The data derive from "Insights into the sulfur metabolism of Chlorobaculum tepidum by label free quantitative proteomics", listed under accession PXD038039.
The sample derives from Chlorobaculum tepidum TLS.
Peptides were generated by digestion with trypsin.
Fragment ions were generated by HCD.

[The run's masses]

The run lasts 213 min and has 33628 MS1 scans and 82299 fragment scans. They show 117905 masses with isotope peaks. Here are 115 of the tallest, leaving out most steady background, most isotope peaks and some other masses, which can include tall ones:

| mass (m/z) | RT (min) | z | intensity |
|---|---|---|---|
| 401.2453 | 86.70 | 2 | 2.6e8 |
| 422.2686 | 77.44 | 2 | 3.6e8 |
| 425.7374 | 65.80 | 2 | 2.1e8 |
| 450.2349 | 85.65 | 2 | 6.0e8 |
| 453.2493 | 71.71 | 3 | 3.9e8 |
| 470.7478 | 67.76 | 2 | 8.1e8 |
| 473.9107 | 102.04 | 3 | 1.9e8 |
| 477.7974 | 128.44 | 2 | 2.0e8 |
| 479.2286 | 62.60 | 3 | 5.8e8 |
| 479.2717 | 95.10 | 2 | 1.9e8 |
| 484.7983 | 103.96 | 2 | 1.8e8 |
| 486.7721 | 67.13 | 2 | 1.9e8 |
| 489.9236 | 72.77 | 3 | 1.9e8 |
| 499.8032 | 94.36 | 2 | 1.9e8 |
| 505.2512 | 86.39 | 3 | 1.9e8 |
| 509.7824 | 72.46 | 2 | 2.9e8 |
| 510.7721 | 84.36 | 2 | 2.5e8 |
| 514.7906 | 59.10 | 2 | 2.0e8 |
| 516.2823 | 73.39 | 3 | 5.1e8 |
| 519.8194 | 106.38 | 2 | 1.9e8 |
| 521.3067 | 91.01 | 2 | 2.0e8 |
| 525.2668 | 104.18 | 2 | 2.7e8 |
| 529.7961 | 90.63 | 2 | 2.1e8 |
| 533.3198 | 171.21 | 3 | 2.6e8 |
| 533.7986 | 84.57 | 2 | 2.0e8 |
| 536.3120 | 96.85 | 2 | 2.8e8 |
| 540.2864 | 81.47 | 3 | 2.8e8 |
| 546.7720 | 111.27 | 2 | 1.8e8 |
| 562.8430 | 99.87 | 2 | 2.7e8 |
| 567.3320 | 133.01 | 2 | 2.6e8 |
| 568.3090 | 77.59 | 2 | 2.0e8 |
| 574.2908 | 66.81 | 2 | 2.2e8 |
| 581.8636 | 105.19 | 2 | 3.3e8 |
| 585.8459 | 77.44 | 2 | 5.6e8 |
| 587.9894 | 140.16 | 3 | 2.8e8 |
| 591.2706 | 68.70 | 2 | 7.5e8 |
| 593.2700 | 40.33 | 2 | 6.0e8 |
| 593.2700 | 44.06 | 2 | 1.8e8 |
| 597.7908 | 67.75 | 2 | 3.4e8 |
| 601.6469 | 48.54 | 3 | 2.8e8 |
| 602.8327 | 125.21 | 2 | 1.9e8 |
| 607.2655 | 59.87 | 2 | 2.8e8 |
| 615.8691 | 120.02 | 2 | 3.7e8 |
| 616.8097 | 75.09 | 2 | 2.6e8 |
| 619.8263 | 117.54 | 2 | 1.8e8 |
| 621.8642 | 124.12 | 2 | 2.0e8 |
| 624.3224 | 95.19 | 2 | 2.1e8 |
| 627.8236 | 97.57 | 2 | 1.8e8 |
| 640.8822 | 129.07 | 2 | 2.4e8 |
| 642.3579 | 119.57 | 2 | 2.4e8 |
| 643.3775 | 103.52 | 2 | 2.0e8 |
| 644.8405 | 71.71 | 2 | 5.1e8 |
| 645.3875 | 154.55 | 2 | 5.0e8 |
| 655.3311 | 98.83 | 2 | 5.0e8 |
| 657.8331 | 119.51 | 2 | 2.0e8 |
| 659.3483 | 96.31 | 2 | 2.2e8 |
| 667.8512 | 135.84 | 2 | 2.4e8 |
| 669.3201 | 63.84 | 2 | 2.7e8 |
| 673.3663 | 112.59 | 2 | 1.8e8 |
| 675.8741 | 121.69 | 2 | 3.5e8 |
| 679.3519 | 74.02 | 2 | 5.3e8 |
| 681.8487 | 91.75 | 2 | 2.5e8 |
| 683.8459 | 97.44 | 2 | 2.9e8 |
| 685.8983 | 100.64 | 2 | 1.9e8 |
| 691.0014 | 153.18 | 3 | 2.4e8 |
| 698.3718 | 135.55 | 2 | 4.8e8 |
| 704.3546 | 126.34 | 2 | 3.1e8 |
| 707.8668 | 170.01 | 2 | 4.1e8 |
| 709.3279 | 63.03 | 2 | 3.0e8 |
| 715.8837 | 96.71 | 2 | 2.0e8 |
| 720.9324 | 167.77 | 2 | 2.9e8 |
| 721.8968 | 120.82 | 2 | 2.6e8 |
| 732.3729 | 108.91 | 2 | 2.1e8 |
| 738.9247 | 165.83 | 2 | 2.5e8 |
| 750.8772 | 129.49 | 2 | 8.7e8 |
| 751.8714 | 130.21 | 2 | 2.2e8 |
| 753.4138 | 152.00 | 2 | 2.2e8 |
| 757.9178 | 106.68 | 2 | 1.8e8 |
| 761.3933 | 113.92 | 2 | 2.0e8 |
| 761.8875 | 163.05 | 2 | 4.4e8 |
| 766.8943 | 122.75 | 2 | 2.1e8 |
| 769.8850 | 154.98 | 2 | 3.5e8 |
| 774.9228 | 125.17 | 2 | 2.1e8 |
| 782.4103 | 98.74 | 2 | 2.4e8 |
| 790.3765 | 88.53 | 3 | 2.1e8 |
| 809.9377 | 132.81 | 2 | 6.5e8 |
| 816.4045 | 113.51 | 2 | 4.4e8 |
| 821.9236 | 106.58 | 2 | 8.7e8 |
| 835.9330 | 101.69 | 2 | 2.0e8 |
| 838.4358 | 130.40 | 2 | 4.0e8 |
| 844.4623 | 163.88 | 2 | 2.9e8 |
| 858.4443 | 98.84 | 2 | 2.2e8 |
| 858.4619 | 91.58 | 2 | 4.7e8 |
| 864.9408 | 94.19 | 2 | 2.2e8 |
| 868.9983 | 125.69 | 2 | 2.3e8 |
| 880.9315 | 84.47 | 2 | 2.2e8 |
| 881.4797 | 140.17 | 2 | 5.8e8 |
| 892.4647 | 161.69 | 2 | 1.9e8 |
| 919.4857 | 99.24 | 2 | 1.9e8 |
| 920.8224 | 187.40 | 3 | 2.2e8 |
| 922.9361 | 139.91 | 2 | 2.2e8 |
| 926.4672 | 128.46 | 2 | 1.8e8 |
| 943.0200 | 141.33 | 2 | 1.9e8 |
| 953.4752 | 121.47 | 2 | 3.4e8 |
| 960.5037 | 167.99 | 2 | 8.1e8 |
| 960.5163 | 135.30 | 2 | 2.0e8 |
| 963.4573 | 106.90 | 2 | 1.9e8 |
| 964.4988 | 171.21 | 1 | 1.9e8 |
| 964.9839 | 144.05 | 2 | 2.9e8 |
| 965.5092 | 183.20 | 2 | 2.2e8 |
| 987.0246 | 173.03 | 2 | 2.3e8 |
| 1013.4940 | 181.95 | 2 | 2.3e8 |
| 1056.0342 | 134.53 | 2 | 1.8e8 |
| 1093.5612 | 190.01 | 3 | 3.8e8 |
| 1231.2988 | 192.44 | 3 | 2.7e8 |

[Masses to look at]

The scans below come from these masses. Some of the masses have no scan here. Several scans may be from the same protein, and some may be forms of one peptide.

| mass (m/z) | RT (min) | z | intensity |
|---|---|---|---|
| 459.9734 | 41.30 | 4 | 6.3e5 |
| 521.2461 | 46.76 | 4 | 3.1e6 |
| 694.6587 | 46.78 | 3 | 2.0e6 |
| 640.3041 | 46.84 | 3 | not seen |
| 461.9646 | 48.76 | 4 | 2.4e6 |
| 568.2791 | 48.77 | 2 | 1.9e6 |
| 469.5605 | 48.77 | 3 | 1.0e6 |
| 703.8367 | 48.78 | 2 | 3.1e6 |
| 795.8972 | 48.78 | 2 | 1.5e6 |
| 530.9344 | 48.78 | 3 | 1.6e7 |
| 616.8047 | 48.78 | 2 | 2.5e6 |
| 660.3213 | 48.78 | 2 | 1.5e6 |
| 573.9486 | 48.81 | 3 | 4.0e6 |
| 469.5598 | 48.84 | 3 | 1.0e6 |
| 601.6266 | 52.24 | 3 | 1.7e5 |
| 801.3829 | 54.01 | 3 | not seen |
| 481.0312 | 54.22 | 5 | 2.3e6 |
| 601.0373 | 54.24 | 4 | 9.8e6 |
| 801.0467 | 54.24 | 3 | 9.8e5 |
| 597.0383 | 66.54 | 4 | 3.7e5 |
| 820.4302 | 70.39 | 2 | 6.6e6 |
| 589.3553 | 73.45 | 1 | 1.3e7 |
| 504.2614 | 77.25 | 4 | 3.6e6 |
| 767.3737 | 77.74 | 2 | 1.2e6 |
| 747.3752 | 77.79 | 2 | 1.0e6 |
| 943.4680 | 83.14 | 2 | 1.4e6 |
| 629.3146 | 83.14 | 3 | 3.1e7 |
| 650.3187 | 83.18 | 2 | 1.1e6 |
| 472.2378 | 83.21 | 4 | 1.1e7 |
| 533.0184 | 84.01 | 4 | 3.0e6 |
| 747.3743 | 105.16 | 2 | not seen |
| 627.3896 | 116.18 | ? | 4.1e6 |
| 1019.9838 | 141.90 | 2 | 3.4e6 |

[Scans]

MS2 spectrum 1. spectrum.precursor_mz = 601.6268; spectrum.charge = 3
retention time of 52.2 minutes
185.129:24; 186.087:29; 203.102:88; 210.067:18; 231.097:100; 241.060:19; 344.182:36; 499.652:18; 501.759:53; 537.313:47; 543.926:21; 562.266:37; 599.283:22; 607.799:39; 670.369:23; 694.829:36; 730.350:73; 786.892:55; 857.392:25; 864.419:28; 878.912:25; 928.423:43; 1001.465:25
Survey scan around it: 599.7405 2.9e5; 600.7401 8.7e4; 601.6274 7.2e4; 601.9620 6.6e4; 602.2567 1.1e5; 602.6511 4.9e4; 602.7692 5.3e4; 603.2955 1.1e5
Interpreted peaks:
501.759	y8 2+
607.799	y10 2+
694.829	y12 2+
730.350	y13 2+
786.892	y14 2+
231.097	b2
344.182	b3
857.392	y7-NH3
599.283	y10-NH3 2+
203.102	a2
185.129	int. LA
Plausible peptides:
  TELASSPDKPADD[Dehydrated]RYR (confidence 0.20)
  TELASSPDKPAD[Dehydrated]DRYR (confidence 0.20)
Protein: Porin domain-containing protein (CT0893, Q8KE01), if the peptide is right

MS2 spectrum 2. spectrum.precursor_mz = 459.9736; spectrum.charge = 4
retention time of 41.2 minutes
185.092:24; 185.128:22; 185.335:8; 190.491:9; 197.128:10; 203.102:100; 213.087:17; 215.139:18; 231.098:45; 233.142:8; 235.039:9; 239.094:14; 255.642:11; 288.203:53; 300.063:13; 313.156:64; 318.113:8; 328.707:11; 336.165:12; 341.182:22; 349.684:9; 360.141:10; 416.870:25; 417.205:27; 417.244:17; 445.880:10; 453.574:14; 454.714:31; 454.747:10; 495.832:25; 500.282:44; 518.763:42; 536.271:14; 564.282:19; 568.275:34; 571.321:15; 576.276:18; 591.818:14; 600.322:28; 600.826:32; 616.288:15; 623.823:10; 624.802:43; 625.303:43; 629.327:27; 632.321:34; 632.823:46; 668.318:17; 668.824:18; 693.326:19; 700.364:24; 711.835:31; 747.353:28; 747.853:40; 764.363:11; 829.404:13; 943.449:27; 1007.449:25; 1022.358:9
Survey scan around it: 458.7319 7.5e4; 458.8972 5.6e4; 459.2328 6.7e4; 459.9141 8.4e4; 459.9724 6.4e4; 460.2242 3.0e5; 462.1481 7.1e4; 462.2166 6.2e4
Interpreted peaks: no assignments
Plausible peptides: no reliable match

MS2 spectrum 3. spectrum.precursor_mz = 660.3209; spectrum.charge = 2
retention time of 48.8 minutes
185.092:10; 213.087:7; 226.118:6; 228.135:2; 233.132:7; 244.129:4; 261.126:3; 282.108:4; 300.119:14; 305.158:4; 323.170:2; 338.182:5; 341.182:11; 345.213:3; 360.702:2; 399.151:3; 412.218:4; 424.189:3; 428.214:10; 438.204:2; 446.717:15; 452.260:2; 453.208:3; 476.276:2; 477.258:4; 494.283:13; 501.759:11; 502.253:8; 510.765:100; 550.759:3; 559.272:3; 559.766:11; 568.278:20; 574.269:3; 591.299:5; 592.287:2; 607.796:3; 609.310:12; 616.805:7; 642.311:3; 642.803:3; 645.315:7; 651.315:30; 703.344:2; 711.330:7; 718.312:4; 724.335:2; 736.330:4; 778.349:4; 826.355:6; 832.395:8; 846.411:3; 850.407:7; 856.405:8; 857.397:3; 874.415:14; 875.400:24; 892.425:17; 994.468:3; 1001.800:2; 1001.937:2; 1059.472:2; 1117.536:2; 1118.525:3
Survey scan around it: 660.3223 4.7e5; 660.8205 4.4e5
Interpreted peaks:
338.182	y2
494.283	y3
609.310	y4
724.335	y5
892.425	y7
446.717	y7 2+
510.765	y8 2+
568.278	y9 2+
616.805	y10 2+
185.092	b2
300.119	b3
428.214	b4
711.330	b7
826.355	b8
476.276	y3-H2O
477.258	y3-NH3
591.299	y4-H2O
592.287	y4-NH3
778.349	y6-NH3
874.415	y7-H2O
875.400	y7-NH3
438.204	y7-NH3 2+
501.759	y8-H2O 2+
502.253	y8-NH3 2+
1117.536	y9-H2O
1118.525	y9-NH3
559.272	y9-H2O 2+
559.766	y9-NH3 2+
607.796	y10-H2O 2+
282.108	b3-H2O
651.315	p-H2O 2+
213.087	int. PD
244.129	int. DK
341.182	int. PDK
399.151	int. PADD
412.218	int. DKPA
718.312	int. PADDRY
Plausible peptides:
  SPDKPADDRYR (confidence 0.99)
Protein: Porin domain-containing protein (CT0893, Q8KE01)

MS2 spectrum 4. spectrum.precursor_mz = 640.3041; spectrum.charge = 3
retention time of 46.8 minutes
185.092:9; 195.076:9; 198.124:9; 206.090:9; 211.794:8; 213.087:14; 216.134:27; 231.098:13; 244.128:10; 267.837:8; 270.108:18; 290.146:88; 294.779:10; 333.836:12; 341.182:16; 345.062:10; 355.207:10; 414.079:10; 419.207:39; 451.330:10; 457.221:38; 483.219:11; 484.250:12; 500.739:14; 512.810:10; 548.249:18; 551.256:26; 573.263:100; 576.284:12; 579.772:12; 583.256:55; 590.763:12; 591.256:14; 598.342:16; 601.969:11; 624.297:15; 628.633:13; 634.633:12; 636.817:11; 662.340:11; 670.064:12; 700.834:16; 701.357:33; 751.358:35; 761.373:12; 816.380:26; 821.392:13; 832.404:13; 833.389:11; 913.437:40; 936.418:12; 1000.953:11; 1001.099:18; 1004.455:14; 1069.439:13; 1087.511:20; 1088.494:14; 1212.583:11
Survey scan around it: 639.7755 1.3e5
Interpreted peaks:
290.146	y2
573.263	y5
701.357	y6
816.380	y7
913.437	y8
457.221	y8 2+
500.739	y9 2+
1087.511	y10
579.772	y11 2+
700.834	y13 2+
751.358	y14 2+
761.373	b7
832.404	b8
634.633	p-NH3 3+
185.092	int. SP
198.124	int. SK-H2O
213.087	int. PD
216.134	int. SK
231.098	int. TE
244.128	int. DK
341.182	int. PDK
624.297	int. PDKPAD
Plausible peptides:
  DSSKTELASSPDKPADDR (confidence 0.99)
Protein: Porin domain-containing protein (CT0893, Q8KE01)

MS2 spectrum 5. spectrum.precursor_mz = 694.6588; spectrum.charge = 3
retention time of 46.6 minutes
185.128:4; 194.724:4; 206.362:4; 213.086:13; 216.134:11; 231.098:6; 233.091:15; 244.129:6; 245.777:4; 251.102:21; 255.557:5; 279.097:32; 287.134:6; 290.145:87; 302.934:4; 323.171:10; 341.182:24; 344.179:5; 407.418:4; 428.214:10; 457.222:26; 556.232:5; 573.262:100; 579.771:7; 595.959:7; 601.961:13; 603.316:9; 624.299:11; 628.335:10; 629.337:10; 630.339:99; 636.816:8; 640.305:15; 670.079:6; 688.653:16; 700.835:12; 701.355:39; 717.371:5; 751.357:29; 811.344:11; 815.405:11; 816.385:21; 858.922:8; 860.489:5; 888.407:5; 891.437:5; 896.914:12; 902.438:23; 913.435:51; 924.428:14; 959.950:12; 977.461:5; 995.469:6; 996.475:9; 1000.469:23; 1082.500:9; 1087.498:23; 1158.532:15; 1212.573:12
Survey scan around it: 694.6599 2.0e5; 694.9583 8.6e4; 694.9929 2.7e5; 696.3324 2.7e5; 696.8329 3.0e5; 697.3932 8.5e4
Compared with scan 4, this peptide measures about 163.06 Da heavier. The peaks in common include that scan's y6, y7, y8, y8 2+, y10, y11 2+, y13 2+ and y14 2+. Shifted by that mass: that scan's b7 to 924.428 (b8 here), b8 to 995.469 (b9 here).
Interpreted peaks:
290.145	y2
573.262	y5
287.134	y5 2+
701.355	y6
816.385	y7
913.435	y8
457.222	y8 2+
1000.469	y9
1087.498	y10
1158.532	y11
579.771	y11 2+
700.835	y13 2+
751.357	y14 2+
815.405	y15 2+
858.922	y16 2+
902.438	y17 2+
601.961	y17 3+
959.950	y18 2+
640.305	y18 3+
279.097	b2
811.344	b7
924.428	b8
995.469	b9
1082.500	b10
896.914	b17 2+
556.232	y5-NH3
977.461	b9-H2O
888.407	b17-NH3 2+
251.102	a2
688.653	p-H2O 3+
185.128	int. LA
213.086	int. PD
216.134	int. SK
231.098	int. TE
244.129	int. DK
341.182	int. PDK
344.179	int. TEL
428.214	int. SPDK
624.299	int. PDKPAD
Plausible peptides:
  YDSSKTELASSPDKPADDR (confidence 0.99)
Protein: Porin domain-containing protein (CT0893, Q8KE01)

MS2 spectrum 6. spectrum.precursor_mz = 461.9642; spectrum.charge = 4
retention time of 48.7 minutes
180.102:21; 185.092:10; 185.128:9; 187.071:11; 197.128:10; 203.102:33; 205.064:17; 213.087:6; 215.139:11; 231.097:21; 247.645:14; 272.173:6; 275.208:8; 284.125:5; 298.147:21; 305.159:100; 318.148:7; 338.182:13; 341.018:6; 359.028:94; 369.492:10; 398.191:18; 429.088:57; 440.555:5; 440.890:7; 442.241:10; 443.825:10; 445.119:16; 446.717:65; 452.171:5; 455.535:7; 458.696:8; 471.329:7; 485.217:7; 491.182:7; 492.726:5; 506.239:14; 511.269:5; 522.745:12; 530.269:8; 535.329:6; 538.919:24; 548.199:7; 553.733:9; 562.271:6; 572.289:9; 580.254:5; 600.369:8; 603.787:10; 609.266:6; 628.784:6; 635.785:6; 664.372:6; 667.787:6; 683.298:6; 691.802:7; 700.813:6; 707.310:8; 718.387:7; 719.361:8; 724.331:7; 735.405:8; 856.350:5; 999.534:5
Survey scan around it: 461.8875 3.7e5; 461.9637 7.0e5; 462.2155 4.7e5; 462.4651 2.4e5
Relative to scan 3, the neutral mass is about 525.20 Da heavier. The two peak together, so the shorter may have broken off the longer in the ion source. The peaks in common include that scan's y2, y5 and y7 2+.
Interpreted peaks:
338.182	y2
247.645	y3 2+
305.159	y4 2+
724.331	y5
398.191	y6 2+
446.717	y7 2+
298.147	y7 3+
580.254	y9 2+
628.784	y10 2+
538.919	y14 3+
231.097	b2
707.310	y5-NH3
213.087	b2-H2O
203.102	a2
284.125	int. PAD
452.171	int. SPD[Cation:Al]K
Plausible peptides:
  TELASSPDKPADDRYR + an aluminium ion in place of three protons (+23.958 Da) (site open) (confidence 0.90)
Protein: Porin domain-containing protein (CT0893, Q8KE01)

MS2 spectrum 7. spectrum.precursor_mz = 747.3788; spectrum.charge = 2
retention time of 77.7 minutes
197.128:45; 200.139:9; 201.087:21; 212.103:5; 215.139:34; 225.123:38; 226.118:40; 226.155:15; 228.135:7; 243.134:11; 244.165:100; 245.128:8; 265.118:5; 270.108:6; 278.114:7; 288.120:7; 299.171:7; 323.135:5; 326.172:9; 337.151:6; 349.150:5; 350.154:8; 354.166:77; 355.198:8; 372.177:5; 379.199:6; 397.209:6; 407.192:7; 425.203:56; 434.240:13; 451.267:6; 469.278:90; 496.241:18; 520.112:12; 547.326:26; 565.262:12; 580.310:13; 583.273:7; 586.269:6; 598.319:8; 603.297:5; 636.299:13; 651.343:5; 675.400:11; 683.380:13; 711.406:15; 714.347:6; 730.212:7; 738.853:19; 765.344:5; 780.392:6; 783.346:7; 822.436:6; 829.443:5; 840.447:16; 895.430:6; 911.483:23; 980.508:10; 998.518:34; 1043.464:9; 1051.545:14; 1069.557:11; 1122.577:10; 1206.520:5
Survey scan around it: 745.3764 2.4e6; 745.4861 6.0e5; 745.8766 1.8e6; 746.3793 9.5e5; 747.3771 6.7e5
Interpreted peaks:
244.165	y2
469.278	y4
598.319	y5
711.406	y6
840.447	y7
911.483	y8
998.518	y9
1069.557	y10
243.134	b2
354.166	b3
425.203	b4
496.241	b5
583.273	b6
783.346	b8
226.155	y2-H2O
355.198	y3-NH3
451.267	y4-H2O
580.310	y5-H2O
822.436	y7-H2O
980.508	y9-H2O
1051.545	y10-H2O
1122.577	y11-H2O
225.123	b2-H2O
407.192	b4-H2O
565.262	b6-H2O
636.299	b7-H2O
765.344	b8-H2O
215.139	a2
326.172	a3
397.209	a4
201.087	int. AE
226.118	int. PQ
270.108	int. SAE-H2O
288.120	int. SAE
372.177	int. ELE
Plausible peptides:
  EIE[Dehydrated]AASAELEPQPK (confidence 0.20)
  EIEAAS[Dehydrated]AELEPQPK (confidence 0.20)
Protein: 30S ribosomal protein S1 (rpsA, Q8KFN4), if the peptide is right

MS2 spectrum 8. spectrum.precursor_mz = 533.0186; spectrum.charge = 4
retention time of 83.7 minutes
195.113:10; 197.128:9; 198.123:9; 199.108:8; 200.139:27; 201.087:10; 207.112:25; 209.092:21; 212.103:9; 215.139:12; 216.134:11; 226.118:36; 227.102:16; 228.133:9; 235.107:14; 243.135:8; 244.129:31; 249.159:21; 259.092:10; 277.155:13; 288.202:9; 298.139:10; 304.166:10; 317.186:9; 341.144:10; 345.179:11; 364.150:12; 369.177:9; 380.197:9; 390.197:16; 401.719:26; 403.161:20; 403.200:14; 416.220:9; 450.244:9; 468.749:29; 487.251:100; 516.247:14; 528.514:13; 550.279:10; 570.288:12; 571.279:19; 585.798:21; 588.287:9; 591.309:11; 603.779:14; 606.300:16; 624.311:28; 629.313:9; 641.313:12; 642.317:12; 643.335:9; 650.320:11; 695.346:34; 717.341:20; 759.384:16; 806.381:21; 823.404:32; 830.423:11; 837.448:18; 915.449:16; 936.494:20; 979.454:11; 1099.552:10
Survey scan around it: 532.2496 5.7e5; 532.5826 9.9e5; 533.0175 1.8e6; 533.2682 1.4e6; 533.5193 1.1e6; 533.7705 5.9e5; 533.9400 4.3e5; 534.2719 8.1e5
Interpreted peaks:
390.197	y3
487.251	y4
624.311	y5
695.346	y6
823.404	y7
936.494	y8
468.749	y8 2+
1099.552	y9
550.279	y9 2+
585.798	y10 2+
650.320	y11 2+
629.313	y16 3+
244.129	b2
717.341	b6
830.423	b7
606.300	y5-H2O
806.381	y7-NH3
403.200	y7-H2O 2+
641.313	y11-H2O 2+
226.118	b2-H2O
227.102	b2-NH3
570.288	b5-H2O
216.134	a2
528.514	p-H2O 4+
201.087	int. EA
207.112	int. AY-CO
212.103	int. PN
215.139	int. EI-CO
235.107	int. AY
243.135	int. EI
249.159	int. YL-CO
259.092	int. EE
277.155	int. YL
341.144	int. PNE
345.179	int. SKE
364.150	int. EAY
450.244	int. LQAH
Plausible peptides:
  DKSKEEIEAYLQAHPNEK (confidence 0.99)
Protein: 30S ribosomal protein S1 (rpsA, Q8KFN4)

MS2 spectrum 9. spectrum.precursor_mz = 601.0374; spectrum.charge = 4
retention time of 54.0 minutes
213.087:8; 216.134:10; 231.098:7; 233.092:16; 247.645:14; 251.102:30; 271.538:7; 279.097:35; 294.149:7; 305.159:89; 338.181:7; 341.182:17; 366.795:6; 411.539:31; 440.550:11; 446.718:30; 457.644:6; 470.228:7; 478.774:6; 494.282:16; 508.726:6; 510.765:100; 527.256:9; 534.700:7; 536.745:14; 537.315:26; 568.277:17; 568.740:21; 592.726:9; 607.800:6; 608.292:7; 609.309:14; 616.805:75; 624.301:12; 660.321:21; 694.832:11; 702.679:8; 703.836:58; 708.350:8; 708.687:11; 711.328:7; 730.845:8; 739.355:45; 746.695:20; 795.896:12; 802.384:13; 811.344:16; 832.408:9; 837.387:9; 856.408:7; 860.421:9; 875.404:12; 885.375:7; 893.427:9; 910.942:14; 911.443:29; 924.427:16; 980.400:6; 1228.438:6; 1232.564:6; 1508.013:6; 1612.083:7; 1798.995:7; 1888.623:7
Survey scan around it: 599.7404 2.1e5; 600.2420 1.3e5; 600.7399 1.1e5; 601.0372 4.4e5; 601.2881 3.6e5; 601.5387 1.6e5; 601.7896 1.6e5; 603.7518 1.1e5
Against scan 5, this peptide measures about 319.17 Da heavier. Shared peaks include scan 5's b2, b7 and b8. Shifted by that mass, divided by the ion's charge: that scan's y2 to 609.309 (y4 here), y5 2+ to 446.718 (y7 2+ here), y8 2+ to 616.805 (y10 2+ here), y11 2+ to 739.355 (y13 2+ here), y13 2+ to 860.421 (y15 2+ here).
Interpreted peaks:
338.181	y2
494.282	y3
247.645	y3 2+
609.309	y4
305.159	y4 2+
446.718	y7 2+
510.765	y8 2+
568.277	y9 2+
616.805	y10 2+
411.539	y10 3+
660.321	y11 2+
440.550	y11 3+
703.836	y12 2+
739.355	y13 2+
795.896	y14 2+
860.421	y15 2+
910.942	y16 2+
708.350	y19 3+
746.695	y20 3+
279.097	b2
811.344	b7
924.427	b8
875.404	y7-NH3
607.800	y10-H2O 2+
608.292	y10-NH3 2+
694.832	y12-H2O 2+
730.845	y13-NH3 2+
251.102	a2
213.087	int. PD
216.134	int. SK
231.098	int. TE
341.182	int. PDK
624.301	int. PDKPAD
708.687	y19 3+ isotope
911.443	y16 2+ isotope
Plausible peptides:
  YDSSKTELASSPDKPADDRYR (confidence 0.99)
Protein: Porin domain-containing protein (CT0893, Q8KE01)

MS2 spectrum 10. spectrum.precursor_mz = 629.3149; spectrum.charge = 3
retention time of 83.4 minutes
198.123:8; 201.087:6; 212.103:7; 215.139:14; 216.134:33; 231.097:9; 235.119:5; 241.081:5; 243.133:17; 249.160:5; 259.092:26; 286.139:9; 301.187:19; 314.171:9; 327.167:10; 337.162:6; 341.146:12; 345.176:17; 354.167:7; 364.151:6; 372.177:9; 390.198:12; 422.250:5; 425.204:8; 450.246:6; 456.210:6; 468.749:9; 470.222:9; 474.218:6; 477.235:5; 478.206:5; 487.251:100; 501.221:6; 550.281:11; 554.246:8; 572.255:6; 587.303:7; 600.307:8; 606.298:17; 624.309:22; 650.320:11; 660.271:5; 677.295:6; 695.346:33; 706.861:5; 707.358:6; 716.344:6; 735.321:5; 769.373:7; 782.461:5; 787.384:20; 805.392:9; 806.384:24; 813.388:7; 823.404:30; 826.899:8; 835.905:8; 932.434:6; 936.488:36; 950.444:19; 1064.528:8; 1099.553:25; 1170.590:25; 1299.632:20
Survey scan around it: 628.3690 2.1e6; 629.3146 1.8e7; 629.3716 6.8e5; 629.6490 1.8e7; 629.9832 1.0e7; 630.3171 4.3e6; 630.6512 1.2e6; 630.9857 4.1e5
Relative to scan 8, this peptide measures about 243.12 Da lighter. Recurring here: that scan's y5, y6, y7, y8, y8 2+, y9, y9 2+ and y11 2+. Shifted by that mass: scan 8's b6 to 474.218 (b4 here), b7 to 587.303 (b5 here).
Interpreted peaks:
390.198	y3
487.251	y4
624.309	y5
695.346	y6
823.404	y7
936.488	y8
468.749	y8 2+
1099.553	y9
550.281	y9 2+
1170.590	y10
1299.632	y11
650.320	y11 2+
706.861	y12 2+
835.905	y14 2+
600.307	y15 3+
216.134	b2
345.176	b3
474.218	b4
587.303	b5
716.344	b6
787.384	b7
950.444	b8
470.222	y4-NH3
606.298	y5-H2O
805.392	y7-H2O
806.384	y7-NH3
826.899	y14-H2O 2+
198.123	b2-H2O
327.167	b3-H2O
456.210	b4-H2O
769.373	b7-H2O
932.434	b8-H2O
201.087	int. EA
212.103	int. PN
215.139	int. EI-CO
231.097	int. EE-CO
235.119	int. HP
241.081	int. EE-H2O
243.133	int. EI
259.092	int. EE
314.171	int. IEA
337.162	int. QAH
341.146	int. PNE
354.167	int. EEI-H2O
364.151	int. EAY
372.177	int. EEI
450.246	int. LQAH
477.235	int. IEAY
478.206	int. HPNE
501.221	int. EEIE
707.358	y12 2+ isotope
Plausible peptides:
  SKEEIEAYLQAHPNEK (confidence 0.99)
Protein: 30S ribosomal protein S1 (rpsA, Q8KFN4)

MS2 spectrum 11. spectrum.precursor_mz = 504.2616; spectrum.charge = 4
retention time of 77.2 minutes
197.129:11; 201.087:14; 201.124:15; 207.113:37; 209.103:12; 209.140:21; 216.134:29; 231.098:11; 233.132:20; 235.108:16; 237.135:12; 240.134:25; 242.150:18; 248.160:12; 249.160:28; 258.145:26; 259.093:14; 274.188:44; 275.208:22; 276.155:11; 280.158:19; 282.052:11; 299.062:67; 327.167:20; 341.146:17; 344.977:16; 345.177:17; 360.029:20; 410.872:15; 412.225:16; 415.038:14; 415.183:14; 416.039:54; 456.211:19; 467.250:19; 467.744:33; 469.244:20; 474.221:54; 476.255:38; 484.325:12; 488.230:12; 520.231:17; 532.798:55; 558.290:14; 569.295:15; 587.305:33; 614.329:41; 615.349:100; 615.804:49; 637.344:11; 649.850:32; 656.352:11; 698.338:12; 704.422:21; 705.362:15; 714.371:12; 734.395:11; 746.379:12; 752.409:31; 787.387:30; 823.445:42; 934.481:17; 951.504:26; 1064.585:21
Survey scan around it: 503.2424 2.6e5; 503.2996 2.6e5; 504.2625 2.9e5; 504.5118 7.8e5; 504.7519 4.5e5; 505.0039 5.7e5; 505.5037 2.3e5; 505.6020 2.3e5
Compared with scan 10, this peptide measures about 128.09 Da heavier. The peaks in common include that scan's b2, b3, b4, b5 and b7. Moved by the same mass: scan 10's y4 to 615.349 (y5 here), y5 to 752.409 (y6 here), y6 to 823.445 (y7 here), y7 to 951.504 (y8 here), y8 to 1064.585 (y9 here).
Interpreted peaks:
275.208	y2
615.349	y5
752.409	y6
823.445	y7
412.225	y7 2+
951.504	y8
476.255	y8 2+
1064.585	y9
532.798	y9 2+
614.329	y10 2+
649.850	y11 2+
714.371	y12 2+
216.134	b2
345.177	b3
474.221	b4
587.305	b5
787.387	b7
734.395	y6-H2O
467.250	y8-H2O 2+
467.744	y8-NH3 2+
705.362	y12-H2O 2+
327.167	b3-H2O
456.211	b4-H2O
569.295	b5-H2O
698.338	b6-H2O
201.087	int. EA
207.113	int. AY-CO
209.103	int. AH
231.098	int. EE-CO
235.108	int. AY
240.134	int. KE-H2O
242.150	int. LQ
258.145	int. KE
259.093	int. EE
341.146	int. PNE
469.244	int. PNEK
Plausible peptides:
  SKEEIEAYLQAHPNEKK (confidence 0.99)
Protein: 30S ribosomal protein S1 (rpsA, Q8KFN4)

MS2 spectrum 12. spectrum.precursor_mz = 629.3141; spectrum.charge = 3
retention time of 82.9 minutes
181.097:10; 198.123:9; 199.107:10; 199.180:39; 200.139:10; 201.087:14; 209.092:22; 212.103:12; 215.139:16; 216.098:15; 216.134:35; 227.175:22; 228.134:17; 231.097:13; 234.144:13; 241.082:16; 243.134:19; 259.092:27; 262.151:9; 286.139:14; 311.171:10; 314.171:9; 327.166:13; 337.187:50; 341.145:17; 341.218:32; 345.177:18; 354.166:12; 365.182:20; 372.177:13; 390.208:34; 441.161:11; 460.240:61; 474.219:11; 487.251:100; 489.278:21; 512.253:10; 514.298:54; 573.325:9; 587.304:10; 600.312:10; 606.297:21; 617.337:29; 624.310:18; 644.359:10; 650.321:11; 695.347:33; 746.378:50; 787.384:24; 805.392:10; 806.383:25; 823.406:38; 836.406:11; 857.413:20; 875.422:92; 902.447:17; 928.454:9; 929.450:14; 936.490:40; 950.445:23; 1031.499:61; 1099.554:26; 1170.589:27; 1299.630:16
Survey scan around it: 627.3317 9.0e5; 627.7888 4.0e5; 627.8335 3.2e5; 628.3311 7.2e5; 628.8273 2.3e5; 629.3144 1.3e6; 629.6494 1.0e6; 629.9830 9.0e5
Same precursor as scan 10. The peaks in common include that scan's y5, y6, y7, y8, y9, y10, y11 and y11 2+.
Interpreted peaks:
487.251	y4
624.310	y5
695.347	y6
823.406	y7
936.490	y8
1099.554	y9
1170.589	y10
1299.630	y11
650.321	y11 2+
216.134	b2
345.177	b3
474.219	b4
587.304	b5
787.384	b7
950.445	b8
606.297	y5-H2O
805.392	y7-H2O
806.383	y7-NH3
460.240	y8-NH3 2+
198.123	b2-H2O
199.107	b2-NH3
327.166	b3-H2O
314.171	int. IEA
341.145	int. PNE
354.166	int. EEI-H2O
372.177	int. EEI
Plausible peptides:
  SKEEIEAYLQAHPNEK (confidence 0.99)
Protein: 30S ribosomal protein S1 (rpsA, Q8KFN4)

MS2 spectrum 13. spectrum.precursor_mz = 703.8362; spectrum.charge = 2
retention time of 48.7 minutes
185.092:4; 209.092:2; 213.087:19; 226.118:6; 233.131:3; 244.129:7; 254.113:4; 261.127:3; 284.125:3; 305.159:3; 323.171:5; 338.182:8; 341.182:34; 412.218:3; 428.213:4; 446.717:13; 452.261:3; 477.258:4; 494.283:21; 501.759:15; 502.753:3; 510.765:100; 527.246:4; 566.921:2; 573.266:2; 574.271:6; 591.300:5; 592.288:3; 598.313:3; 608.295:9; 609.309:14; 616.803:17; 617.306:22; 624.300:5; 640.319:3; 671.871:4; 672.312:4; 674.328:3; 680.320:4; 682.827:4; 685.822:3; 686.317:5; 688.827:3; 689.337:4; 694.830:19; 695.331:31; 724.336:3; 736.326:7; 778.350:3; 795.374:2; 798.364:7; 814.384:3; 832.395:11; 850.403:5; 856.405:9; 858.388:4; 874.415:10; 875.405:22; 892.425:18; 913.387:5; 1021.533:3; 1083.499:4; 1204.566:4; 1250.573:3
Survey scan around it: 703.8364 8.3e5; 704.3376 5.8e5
Relative to scan 3, this peptide measures about 87.03 Da heavier. The two peak together, so the shorter may have broken off the longer in the ion source. The peaks in common include scan 3's y2, y3, y4, y5, y7, y7 2+, y8 2+ and y10 2+. Moved by the same mass: scan 3's b7 to 798.364 (b8 here), b8 to 913.387 (b9 here).
Interpreted peaks:
338.182	y2
494.283	y3
609.309	y4
724.336	y5
795.374	y6
892.425	y7
446.717	y7 2+
510.765	y8 2+
616.803	y10 2+
798.364	b8
913.387	b9
477.258	y3-NH3
591.300	y4-H2O
592.288	y4-NH3
778.350	y6-NH3
874.415	y7-H2O
875.405	y7-NH3
501.759	y8-H2O 2+
608.295	y10-NH3 2+
254.113	b3-H2O
244.129	a3
694.830	p-H2O 2+
185.092	int. SP
213.087	int. PD
284.125	int. PAD
341.182	int. PDK
412.218	int. DKPA
428.213	int. SPDK
624.300	int. PDKPAD
617.306	y10 2+ isotope
695.331	p-H2O 2+ isotope
Plausible peptides:
  SSPDKPADDRYR (confidence 0.99)
Protein: Porin domain-containing protein (CT0893, Q8KE01)

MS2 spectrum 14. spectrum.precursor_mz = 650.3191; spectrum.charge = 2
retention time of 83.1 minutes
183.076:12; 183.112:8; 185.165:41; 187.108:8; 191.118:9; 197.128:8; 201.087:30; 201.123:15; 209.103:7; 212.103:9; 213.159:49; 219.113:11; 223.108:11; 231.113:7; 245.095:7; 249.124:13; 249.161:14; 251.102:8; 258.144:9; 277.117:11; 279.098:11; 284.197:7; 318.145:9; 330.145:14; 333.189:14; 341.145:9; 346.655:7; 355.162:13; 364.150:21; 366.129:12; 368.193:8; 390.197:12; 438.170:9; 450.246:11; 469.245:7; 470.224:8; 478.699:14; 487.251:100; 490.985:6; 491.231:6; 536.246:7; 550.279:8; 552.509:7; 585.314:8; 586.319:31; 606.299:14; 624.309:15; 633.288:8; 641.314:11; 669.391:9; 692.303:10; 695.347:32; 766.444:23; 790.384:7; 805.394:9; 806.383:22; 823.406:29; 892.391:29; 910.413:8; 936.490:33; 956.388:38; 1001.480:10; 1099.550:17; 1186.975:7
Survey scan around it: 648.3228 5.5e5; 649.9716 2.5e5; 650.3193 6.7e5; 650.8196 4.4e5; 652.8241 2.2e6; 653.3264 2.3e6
Relative to scan 12, this peptide measures about 586.30 Da lighter. The peaks in common include that scan's y4, y5, y6, y7, y8 and y9. Moved by the same mass: scan 12's b7 to 201.087 (b2 here), b8 to 364.150 (b3 here).
Interpreted peaks:
390.197	y3
487.251	y4
624.309	y5
695.347	y6
823.406	y7
936.490	y8
1099.550	y9
550.279	y9 2+
201.087	b2
364.150	b3
258.144	y2-H2O
469.245	y4-H2O
470.224	y4-NH3
606.299	y5-H2O
805.394	y7-H2O
806.383	y7-NH3
183.076	b2-H2O
641.314	p-H2O 2+
341.145	int. PNE
450.246	int. LQAH
Plausible peptides:
  EAYLQAHPNEK (confidence 0.99)
Protein: 30S ribosomal protein S1 (rpsA, Q8KFN4)

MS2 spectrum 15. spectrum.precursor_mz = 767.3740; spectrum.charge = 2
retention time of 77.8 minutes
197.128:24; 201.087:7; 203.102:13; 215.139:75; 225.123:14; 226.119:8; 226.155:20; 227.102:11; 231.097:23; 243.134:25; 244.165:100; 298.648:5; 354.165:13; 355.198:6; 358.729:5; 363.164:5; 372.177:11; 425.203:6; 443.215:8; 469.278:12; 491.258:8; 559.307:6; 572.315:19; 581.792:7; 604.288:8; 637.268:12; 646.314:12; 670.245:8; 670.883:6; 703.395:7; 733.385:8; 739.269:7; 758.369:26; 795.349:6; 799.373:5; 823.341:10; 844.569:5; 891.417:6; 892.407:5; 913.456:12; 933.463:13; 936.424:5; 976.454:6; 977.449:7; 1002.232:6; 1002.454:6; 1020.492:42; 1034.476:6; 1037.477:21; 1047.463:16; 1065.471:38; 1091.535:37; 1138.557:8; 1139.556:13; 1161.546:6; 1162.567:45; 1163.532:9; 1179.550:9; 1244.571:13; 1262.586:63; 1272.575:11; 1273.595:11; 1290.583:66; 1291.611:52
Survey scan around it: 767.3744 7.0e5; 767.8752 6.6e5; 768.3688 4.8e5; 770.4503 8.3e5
Interpreted peaks:
244.165	y2
469.278	y4
933.463	y8
1020.492	y9
1091.535	y10
1162.567	y11
581.792	y11 2+
1291.611	y12
646.314	y12 2+
243.134	b2
372.177	b3
443.215	b4
823.341	b8
936.424	b9
1065.471	b10
1290.583	b12
226.155	y2-H2O
355.198	y3-NH3
1273.595	y12-H2O
225.123	b2-H2O
354.165	b3-H2O
425.203	b4-H2O
1047.463	b10-H2O
1272.575	b12-H2O
215.139	a2
795.349	a8
1037.477	a10
1262.586	a12
758.369	p-H2O 2+
201.087	int. EA
226.119	int. PQ
227.102	int. EP
Plausible peptides:
  EIEAASAELEPQPK and a sodium ion in place of a proton (+21.982 Da), position not fixed by the fragments (confidence 0.90)
Protein: 30S ribosomal protein S1 (rpsA, Q8KFN4)

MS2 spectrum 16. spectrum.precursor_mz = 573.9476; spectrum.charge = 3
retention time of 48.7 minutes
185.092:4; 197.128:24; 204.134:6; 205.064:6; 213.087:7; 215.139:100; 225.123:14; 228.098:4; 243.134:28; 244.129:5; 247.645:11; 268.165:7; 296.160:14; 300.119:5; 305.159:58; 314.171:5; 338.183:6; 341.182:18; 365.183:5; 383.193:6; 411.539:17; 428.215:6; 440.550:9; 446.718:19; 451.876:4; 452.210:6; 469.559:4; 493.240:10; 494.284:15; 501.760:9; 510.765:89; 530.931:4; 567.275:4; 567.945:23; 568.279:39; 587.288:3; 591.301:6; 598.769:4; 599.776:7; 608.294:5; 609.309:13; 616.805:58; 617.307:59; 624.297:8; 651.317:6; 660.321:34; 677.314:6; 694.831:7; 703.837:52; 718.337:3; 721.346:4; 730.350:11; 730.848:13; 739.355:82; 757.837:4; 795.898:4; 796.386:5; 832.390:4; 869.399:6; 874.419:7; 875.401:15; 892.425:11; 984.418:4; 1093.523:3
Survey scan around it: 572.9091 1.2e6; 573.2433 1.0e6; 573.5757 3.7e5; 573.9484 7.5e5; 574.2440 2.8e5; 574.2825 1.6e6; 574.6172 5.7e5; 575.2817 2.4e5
Compared with scan 13, this peptide measures about 313.16 Da heavier. The two peak together, so the shorter may have broken off the longer in the ion source. Recurring here: scan 13's y2, y3, y4, y7, y7 2+, y8 2+ and y10 2+.
Interpreted peaks:
338.183	y2
494.284	y3
247.645	y3 2+
609.309	y4
305.159	y4 2+
892.425	y7
446.718	y7 2+
510.765	y8 2+
568.279	y9 2+
616.805	y10 2+
660.321	y11 2+
703.837	y12 2+
469.559	y12 3+
739.355	y13 2+
493.240	y13 3+
795.898	y14 2+
530.931	y14 3+
243.134	b2
314.171	b3
591.301	y4-H2O
874.419	y7-H2O
875.401	y7-NH3
501.760	y8-H2O 2+
608.294	y10-NH3 2+
651.317	y11-H2O 2+
694.831	y12-H2O 2+
730.350	y13-H2O 2+
730.848	y13-NH3 2+
225.123	b2-H2O
296.160	b3-H2O
383.193	b4-H2O
567.275	b6-H2O
1093.523	b11-H2O
215.139	a2
567.945	p-H2O 3+
185.092	int. SP
213.087	int. PD
244.129	int. DK
300.119	int. SPD
341.182	int. PDK
428.215	int. SPDK
624.297	int. PDKPAD
617.307	y10 2+ isotope
Plausible peptides:
  ELASSPDKPADDRYR (confidence 0.99)
Protein: Porin domain-containing protein (CT0893, Q8KE01)

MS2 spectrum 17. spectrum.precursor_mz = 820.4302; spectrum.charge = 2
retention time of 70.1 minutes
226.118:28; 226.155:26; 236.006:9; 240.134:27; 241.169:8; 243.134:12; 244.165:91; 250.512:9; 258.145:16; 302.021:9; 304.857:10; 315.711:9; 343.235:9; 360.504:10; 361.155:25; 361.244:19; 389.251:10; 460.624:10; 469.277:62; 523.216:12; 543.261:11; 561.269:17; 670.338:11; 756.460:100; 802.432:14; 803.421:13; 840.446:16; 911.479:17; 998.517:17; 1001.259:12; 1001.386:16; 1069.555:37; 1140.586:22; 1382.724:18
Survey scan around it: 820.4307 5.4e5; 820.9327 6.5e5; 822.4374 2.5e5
Interpreted peaks:
244.165	y2
469.277	y4
840.446	y7
911.479	y8
998.517	y9
1069.555	y10
1140.586	y11
1382.724	y13
258.145	b2
226.155	y2-H2O
240.134	b2-H2O
343.235	a3
226.118	int. PQ
243.134	int. EI
Plausible peptides:
  KEIEAASAELEPQPK (confidence 0.99)
Protein: 30S ribosomal protein S1 (rpsA, Q8KFN4)

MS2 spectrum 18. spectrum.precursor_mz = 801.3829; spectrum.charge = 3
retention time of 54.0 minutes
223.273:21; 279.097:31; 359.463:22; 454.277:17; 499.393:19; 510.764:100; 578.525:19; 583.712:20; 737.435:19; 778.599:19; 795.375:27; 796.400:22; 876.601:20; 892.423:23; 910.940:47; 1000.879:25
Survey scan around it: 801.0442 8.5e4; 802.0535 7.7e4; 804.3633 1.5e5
Interpreted peaks:
795.375	y6
892.423	y7
510.764	y8 2+
910.940	y16 2+
279.097	b2
Plausible peptides:
  YDSSKTELASSPDKPADDRYR at M+1 (confidence 0.90)
Protein: Porin domain-containing protein (CT0893, Q8KE01)

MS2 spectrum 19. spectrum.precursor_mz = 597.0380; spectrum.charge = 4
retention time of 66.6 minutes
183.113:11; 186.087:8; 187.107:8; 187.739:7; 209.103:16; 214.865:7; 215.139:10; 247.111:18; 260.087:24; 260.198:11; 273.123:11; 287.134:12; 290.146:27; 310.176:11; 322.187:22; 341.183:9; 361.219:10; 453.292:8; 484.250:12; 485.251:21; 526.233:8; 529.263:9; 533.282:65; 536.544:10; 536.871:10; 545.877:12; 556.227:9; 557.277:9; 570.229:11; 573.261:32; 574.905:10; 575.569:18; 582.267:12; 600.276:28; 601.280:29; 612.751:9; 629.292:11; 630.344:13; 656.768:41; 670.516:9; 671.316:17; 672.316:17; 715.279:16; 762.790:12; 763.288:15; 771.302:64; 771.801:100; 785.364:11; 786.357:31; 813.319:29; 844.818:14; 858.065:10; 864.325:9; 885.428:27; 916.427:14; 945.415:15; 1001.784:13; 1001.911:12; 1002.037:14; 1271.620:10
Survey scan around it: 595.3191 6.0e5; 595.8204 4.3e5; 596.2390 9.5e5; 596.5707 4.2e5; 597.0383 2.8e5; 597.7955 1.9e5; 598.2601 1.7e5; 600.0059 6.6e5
Against scan 5, this peptide measures about 303.17 Da heavier. The peaks in common include that scan's y2, y5 and y5 2+. Shifted by that mass: scan 5's b2 to 582.267 (b4 here).
Interpreted peaks:
290.146	y2
573.261	y5
287.134	y5 2+
1271.620	y12
582.267	b4
Plausible peptides:
  FRYDSSKTELASSPDKPADDR (confidence 0.60)
Protein: Porin domain-containing protein (CT0893, Q8KE01), if the peptide is right
Likely interfering peptide: SGDM[Oxidation]NADYFR [z=2] - b3 260.087, y2 322.187, y3 485.251, y4 600.276, y5 671.316

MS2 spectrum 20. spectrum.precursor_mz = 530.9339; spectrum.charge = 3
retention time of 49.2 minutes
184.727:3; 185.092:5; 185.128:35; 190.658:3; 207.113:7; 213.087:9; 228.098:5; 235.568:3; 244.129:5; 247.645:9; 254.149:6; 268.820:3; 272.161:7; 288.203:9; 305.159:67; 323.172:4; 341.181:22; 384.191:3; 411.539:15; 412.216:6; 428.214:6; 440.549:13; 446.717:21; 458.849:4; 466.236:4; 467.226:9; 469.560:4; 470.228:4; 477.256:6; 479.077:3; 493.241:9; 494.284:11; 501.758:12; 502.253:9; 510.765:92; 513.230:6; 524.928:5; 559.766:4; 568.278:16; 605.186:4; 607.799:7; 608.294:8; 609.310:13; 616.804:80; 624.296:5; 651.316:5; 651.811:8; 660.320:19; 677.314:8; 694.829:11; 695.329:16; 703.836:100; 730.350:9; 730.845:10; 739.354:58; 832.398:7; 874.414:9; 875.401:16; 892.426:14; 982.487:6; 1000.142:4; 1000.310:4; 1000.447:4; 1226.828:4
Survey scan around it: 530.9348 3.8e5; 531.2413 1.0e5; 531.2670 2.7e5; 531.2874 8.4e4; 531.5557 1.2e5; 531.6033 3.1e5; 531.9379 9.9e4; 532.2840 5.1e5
Relative to scan 16, the neutral mass is about 129.04 Da lighter. The two peak together, so the shorter may have broken off the longer in the ion source. Recurring here: scan 16's y8 2+, y9 2+, y10 2+, y11 2+, y12 2+, y12 3+, y13 2+ and y13 3+. Moved by the same mass: scan 16's b3 to 185.128 (b2 here).
Interpreted peaks:
494.284	y3
247.645	y3 2+
609.310	y4
305.159	y4 2+
892.426	y7
446.717	y7 2+
510.765	y8 2+
568.278	y9 2+
616.804	y10 2+
660.320	y11 2+
440.549	y11 3+
703.836	y12 2+
469.560	y12 3+
739.354	y13 2+
493.241	y13 3+
185.128	b2
272.161	b3
982.487	b10
477.256	y3-NH3
874.414	y7-H2O
875.401	y7-NH3
501.758	y8-H2O 2+
502.253	y8-NH3 2+
559.766	y9-NH3 2+
607.799	y10-H2O 2+
608.294	y10-NH3 2+
651.316	y11-H2O 2+
651.811	y11-NH3 2+
694.829	y12-H2O 2+
695.329	y12-NH3 2+
730.350	y13-H2O 2+
730.845	y13-NH3 2+
254.149	b3-H2O
341.181	b4-H2O
524.928	p-H2O 3+
185.092	int. SP
213.087	int. PD
244.129	int. DK
412.216	int. DKPA
428.214	int. SPDK
624.296	int. PDKPAD
Plausible peptides:
  LASSPDKPADDRYR (confidence 0.99)
Protein: Porin domain-containing protein (CT0893, Q8KE01)

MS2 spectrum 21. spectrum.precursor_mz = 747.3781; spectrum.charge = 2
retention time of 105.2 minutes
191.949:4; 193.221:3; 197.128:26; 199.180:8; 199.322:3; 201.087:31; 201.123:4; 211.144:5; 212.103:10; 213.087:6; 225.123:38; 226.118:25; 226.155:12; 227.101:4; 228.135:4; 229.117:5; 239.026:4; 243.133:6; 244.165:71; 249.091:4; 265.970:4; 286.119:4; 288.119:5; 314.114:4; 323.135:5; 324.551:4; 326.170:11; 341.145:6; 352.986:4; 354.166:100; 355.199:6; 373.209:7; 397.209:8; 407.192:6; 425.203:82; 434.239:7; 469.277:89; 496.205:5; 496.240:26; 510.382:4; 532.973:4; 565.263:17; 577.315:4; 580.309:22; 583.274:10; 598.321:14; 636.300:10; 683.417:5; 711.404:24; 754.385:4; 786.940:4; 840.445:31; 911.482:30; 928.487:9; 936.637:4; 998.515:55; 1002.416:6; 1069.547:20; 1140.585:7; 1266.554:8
Compared with scan 17, the neutral mass is about 146.10 Da lighter. Shared peaks include scan 17's y2, y4, y7, y8, y9, y10 and y11.
Interpreted peaks:
244.165	y2
469.277	y4
598.321	y5
711.404	y6
840.445	y7
911.482	y8
998.515	y9
1069.547	y10
1140.585	y11
225.123	b2
354.166	b3
425.203	b4
496.240	b5
583.274	b6
226.155	y2-H2O
355.199	y3-NH3
580.309	y5-H2O
407.192	b4-H2O
565.263	b6-H2O
636.300	b7-H2O
197.128	a2
326.170	a3
397.209	a4
201.087	int. EA
226.118	int. PQ
227.101	int. EP
243.133	int. IE
288.119	int. SAE
Plausible peptides:
  [Glu->pyro-Glu]-EIEAASAELEPQPK (confidence 0.75)
Protein: 30S ribosomal protein S1 (rpsA, Q8KFN4), if the peptide is right

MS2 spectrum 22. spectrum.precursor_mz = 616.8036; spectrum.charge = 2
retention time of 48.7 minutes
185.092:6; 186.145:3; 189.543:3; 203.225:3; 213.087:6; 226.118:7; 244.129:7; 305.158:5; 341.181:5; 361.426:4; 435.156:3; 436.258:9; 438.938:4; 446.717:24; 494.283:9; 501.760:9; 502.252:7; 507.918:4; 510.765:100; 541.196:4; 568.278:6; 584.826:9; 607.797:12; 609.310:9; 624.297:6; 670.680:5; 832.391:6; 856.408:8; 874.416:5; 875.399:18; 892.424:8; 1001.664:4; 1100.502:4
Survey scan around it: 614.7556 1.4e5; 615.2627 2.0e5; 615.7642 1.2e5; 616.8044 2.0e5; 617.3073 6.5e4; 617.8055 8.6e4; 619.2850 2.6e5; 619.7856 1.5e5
Relative to scan 3, this peptide measures about 87.03 Da lighter. The two peak together, so the shorter may have broken off the longer in the ion source. Shared peaks include that scan's y3, y4, y7, y7 2+, y8 2+ and y9 2+. Shifted by that mass: scan 3's b3 to 213.087 (b2 here), b4 to 341.181 (b3 here), b7 to 624.297 (b6 here).
Interpreted peaks:
494.283	y3
609.310	y4
892.424	y7
446.717	y7 2+
510.765	y8 2+
568.278	y9 2+
213.087	b2
341.181	b3
624.297	b6
874.416	y7-H2O
875.399	y7-NH3
501.760	y8-H2O 2+
502.252	y8-NH3 2+
185.092	a2
607.797	p-H2O 2+
244.129	int. DK
Plausible peptides:
  PDKPADDRYR (confidence 0.99)
Protein: Porin domain-containing protein (CT0893, Q8KE01)

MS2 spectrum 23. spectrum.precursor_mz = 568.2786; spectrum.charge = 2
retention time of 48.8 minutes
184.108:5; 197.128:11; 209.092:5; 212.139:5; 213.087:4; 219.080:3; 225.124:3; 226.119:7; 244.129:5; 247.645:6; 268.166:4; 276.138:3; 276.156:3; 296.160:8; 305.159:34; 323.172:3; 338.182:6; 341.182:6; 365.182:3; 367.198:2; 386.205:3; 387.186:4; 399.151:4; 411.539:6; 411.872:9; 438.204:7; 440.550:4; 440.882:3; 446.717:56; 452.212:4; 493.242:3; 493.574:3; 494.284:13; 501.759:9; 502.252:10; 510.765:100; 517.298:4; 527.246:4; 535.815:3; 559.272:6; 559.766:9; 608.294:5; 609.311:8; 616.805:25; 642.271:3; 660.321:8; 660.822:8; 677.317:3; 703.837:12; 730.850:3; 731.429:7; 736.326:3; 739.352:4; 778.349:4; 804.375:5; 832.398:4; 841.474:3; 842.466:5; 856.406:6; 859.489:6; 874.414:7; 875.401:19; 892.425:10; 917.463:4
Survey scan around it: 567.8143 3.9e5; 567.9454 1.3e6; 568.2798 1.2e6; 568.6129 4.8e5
Against scan 22, this peptide measures about 97.05 Da lighter. Recurring here: that scan's y3, y4, y7, y7 2+ and y8 2+. Moved by the same mass: scan 22's b3 to 244.129 (b2 here), b6 to 527.246 (b5 here).
Interpreted peaks:
338.182	y2
494.284	y3
609.311	y4
305.159	y4 2+
892.425	y7
446.717	y7 2+
510.765	y8 2+
244.129	b2
341.182	b3
527.246	b5
642.271	b6
778.349	y6-NH3
874.414	y7-H2O
875.401	y7-NH3
438.204	y7-NH3 2+
501.759	y8-H2O 2+
502.252	y8-NH3 2+
226.119	b2-H2O
323.172	b3-H2O
559.272	p-H2O 2+
559.766	p-NH3 2+
399.151	int. PADD
Plausible peptides:
  DKPADDRYR (confidence 0.99)
Protein: Porin domain-containing protein (CT0893, Q8KE01)

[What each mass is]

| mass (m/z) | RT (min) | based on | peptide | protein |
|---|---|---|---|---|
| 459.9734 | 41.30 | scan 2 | unknown | - |
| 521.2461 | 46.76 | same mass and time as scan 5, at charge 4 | YDSSKTELASSPDKPADDR | Porin domain-containing protein (Q8KE01) |
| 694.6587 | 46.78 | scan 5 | YDSSKTELASSPDKPADDR | Porin domain-containing protein (Q8KE01) |
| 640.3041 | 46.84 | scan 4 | DSSKTELASSPDKPADDR | Porin domain-containing protein (Q8KE01) |
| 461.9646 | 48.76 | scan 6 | TELASSPDKPADDRYR + an aluminium ion in place of three protons (+23.958 Da) (site open) | Porin domain-containing protein (Q8KE01) |
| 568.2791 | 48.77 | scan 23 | DKPADDRYR | Porin domain-containing protein (Q8KE01) |
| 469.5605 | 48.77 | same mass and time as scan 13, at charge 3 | SSPDKPADDRYR | Porin domain-containing protein (Q8KE01) |
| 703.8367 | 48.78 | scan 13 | SSPDKPADDRYR | Porin domain-containing protein (Q8KE01) |
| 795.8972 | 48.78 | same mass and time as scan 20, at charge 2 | LASSPDKPADDRYR | Porin domain-containing protein (Q8KE01) |
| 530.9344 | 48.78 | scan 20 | LASSPDKPADDRYR | Porin domain-containing protein (Q8KE01) |
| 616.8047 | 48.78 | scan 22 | PDKPADDRYR | Porin domain-containing protein (Q8KE01) |
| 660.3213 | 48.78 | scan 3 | SPDKPADDRYR | Porin domain-containing protein (Q8KE01) |
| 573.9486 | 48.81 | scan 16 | ELASSPDKPADDRYR | Porin domain-containing protein (Q8KE01) |
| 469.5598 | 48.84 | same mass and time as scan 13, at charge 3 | SSPDKPADDRYR | Porin domain-containing protein (Q8KE01) |
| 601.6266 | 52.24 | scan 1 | TELASSPDKPADD[Dehydrated]RYR (only a guess) | Porin domain-containing protein (Q8KE01), if the peptide is right |
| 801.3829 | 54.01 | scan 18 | YDSSKTELASSPDKPADDRYR at M+1 | Porin domain-containing protein (Q8KE01) |
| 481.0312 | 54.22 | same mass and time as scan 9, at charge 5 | YDSSKTELASSPDKPADDRYR | Porin domain-containing protein (Q8KE01) |
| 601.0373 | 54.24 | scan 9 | YDSSKTELASSPDKPADDRYR | Porin domain-containing protein (Q8KE01) |
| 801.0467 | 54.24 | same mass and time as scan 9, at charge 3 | YDSSKTELASSPDKPADDRYR | Porin domain-containing protein (Q8KE01) |
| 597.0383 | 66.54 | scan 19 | FRYDSSKTELASSPDKPADDR (uncertain) | Porin domain-containing protein (Q8KE01), if the peptide is right |
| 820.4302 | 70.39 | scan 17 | KEIEAASAELEPQPK | rpsA |
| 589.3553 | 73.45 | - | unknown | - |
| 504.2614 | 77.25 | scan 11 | SKEEIEAYLQAHPNEKK | rpsA |
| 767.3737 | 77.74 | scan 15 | EIEAASAELEPQPK with a sodium ion in place of a proton (+21.982 Da); the site is not settled | rpsA |
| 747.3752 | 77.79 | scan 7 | EIE[Dehydrated]AASAELEPQPK (only a guess) | rpsA, if the peptide is right |
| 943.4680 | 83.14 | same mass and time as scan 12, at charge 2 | SKEEIEAYLQAHPNEK | rpsA |
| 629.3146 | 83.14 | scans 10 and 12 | SKEEIEAYLQAHPNEK | rpsA |
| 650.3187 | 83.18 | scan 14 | EAYLQAHPNEK | rpsA |
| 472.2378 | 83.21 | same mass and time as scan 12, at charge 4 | SKEEIEAYLQAHPNEK | rpsA |
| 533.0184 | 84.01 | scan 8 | DKSKEEIEAYLQAHPNEK | rpsA |
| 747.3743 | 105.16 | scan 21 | [Glu->pyro-Glu]-EIEAASAELEPQPK (uncertain) | rpsA, if the peptide is right |
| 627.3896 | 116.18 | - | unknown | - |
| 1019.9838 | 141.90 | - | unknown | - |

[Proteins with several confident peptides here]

- Scans 3, 4, 5, 6, 9, 13, 16, 18, 20, 22 and 23: 10 peptides of Porin domain-containing protein (CT0893, Q8KE01). These scans cover residues 57-77 of its 388 residues. Scans 1 and 19 may belong here too.
- Scans 8, 10, 11, 12, 14, 15 and 17: 6 peptides of 30S ribosomal protein S1 (rpsA, Q8KFN4). These scans cover residues 516-548 of its 550 residues. Scans 7 and 21 may belong here too.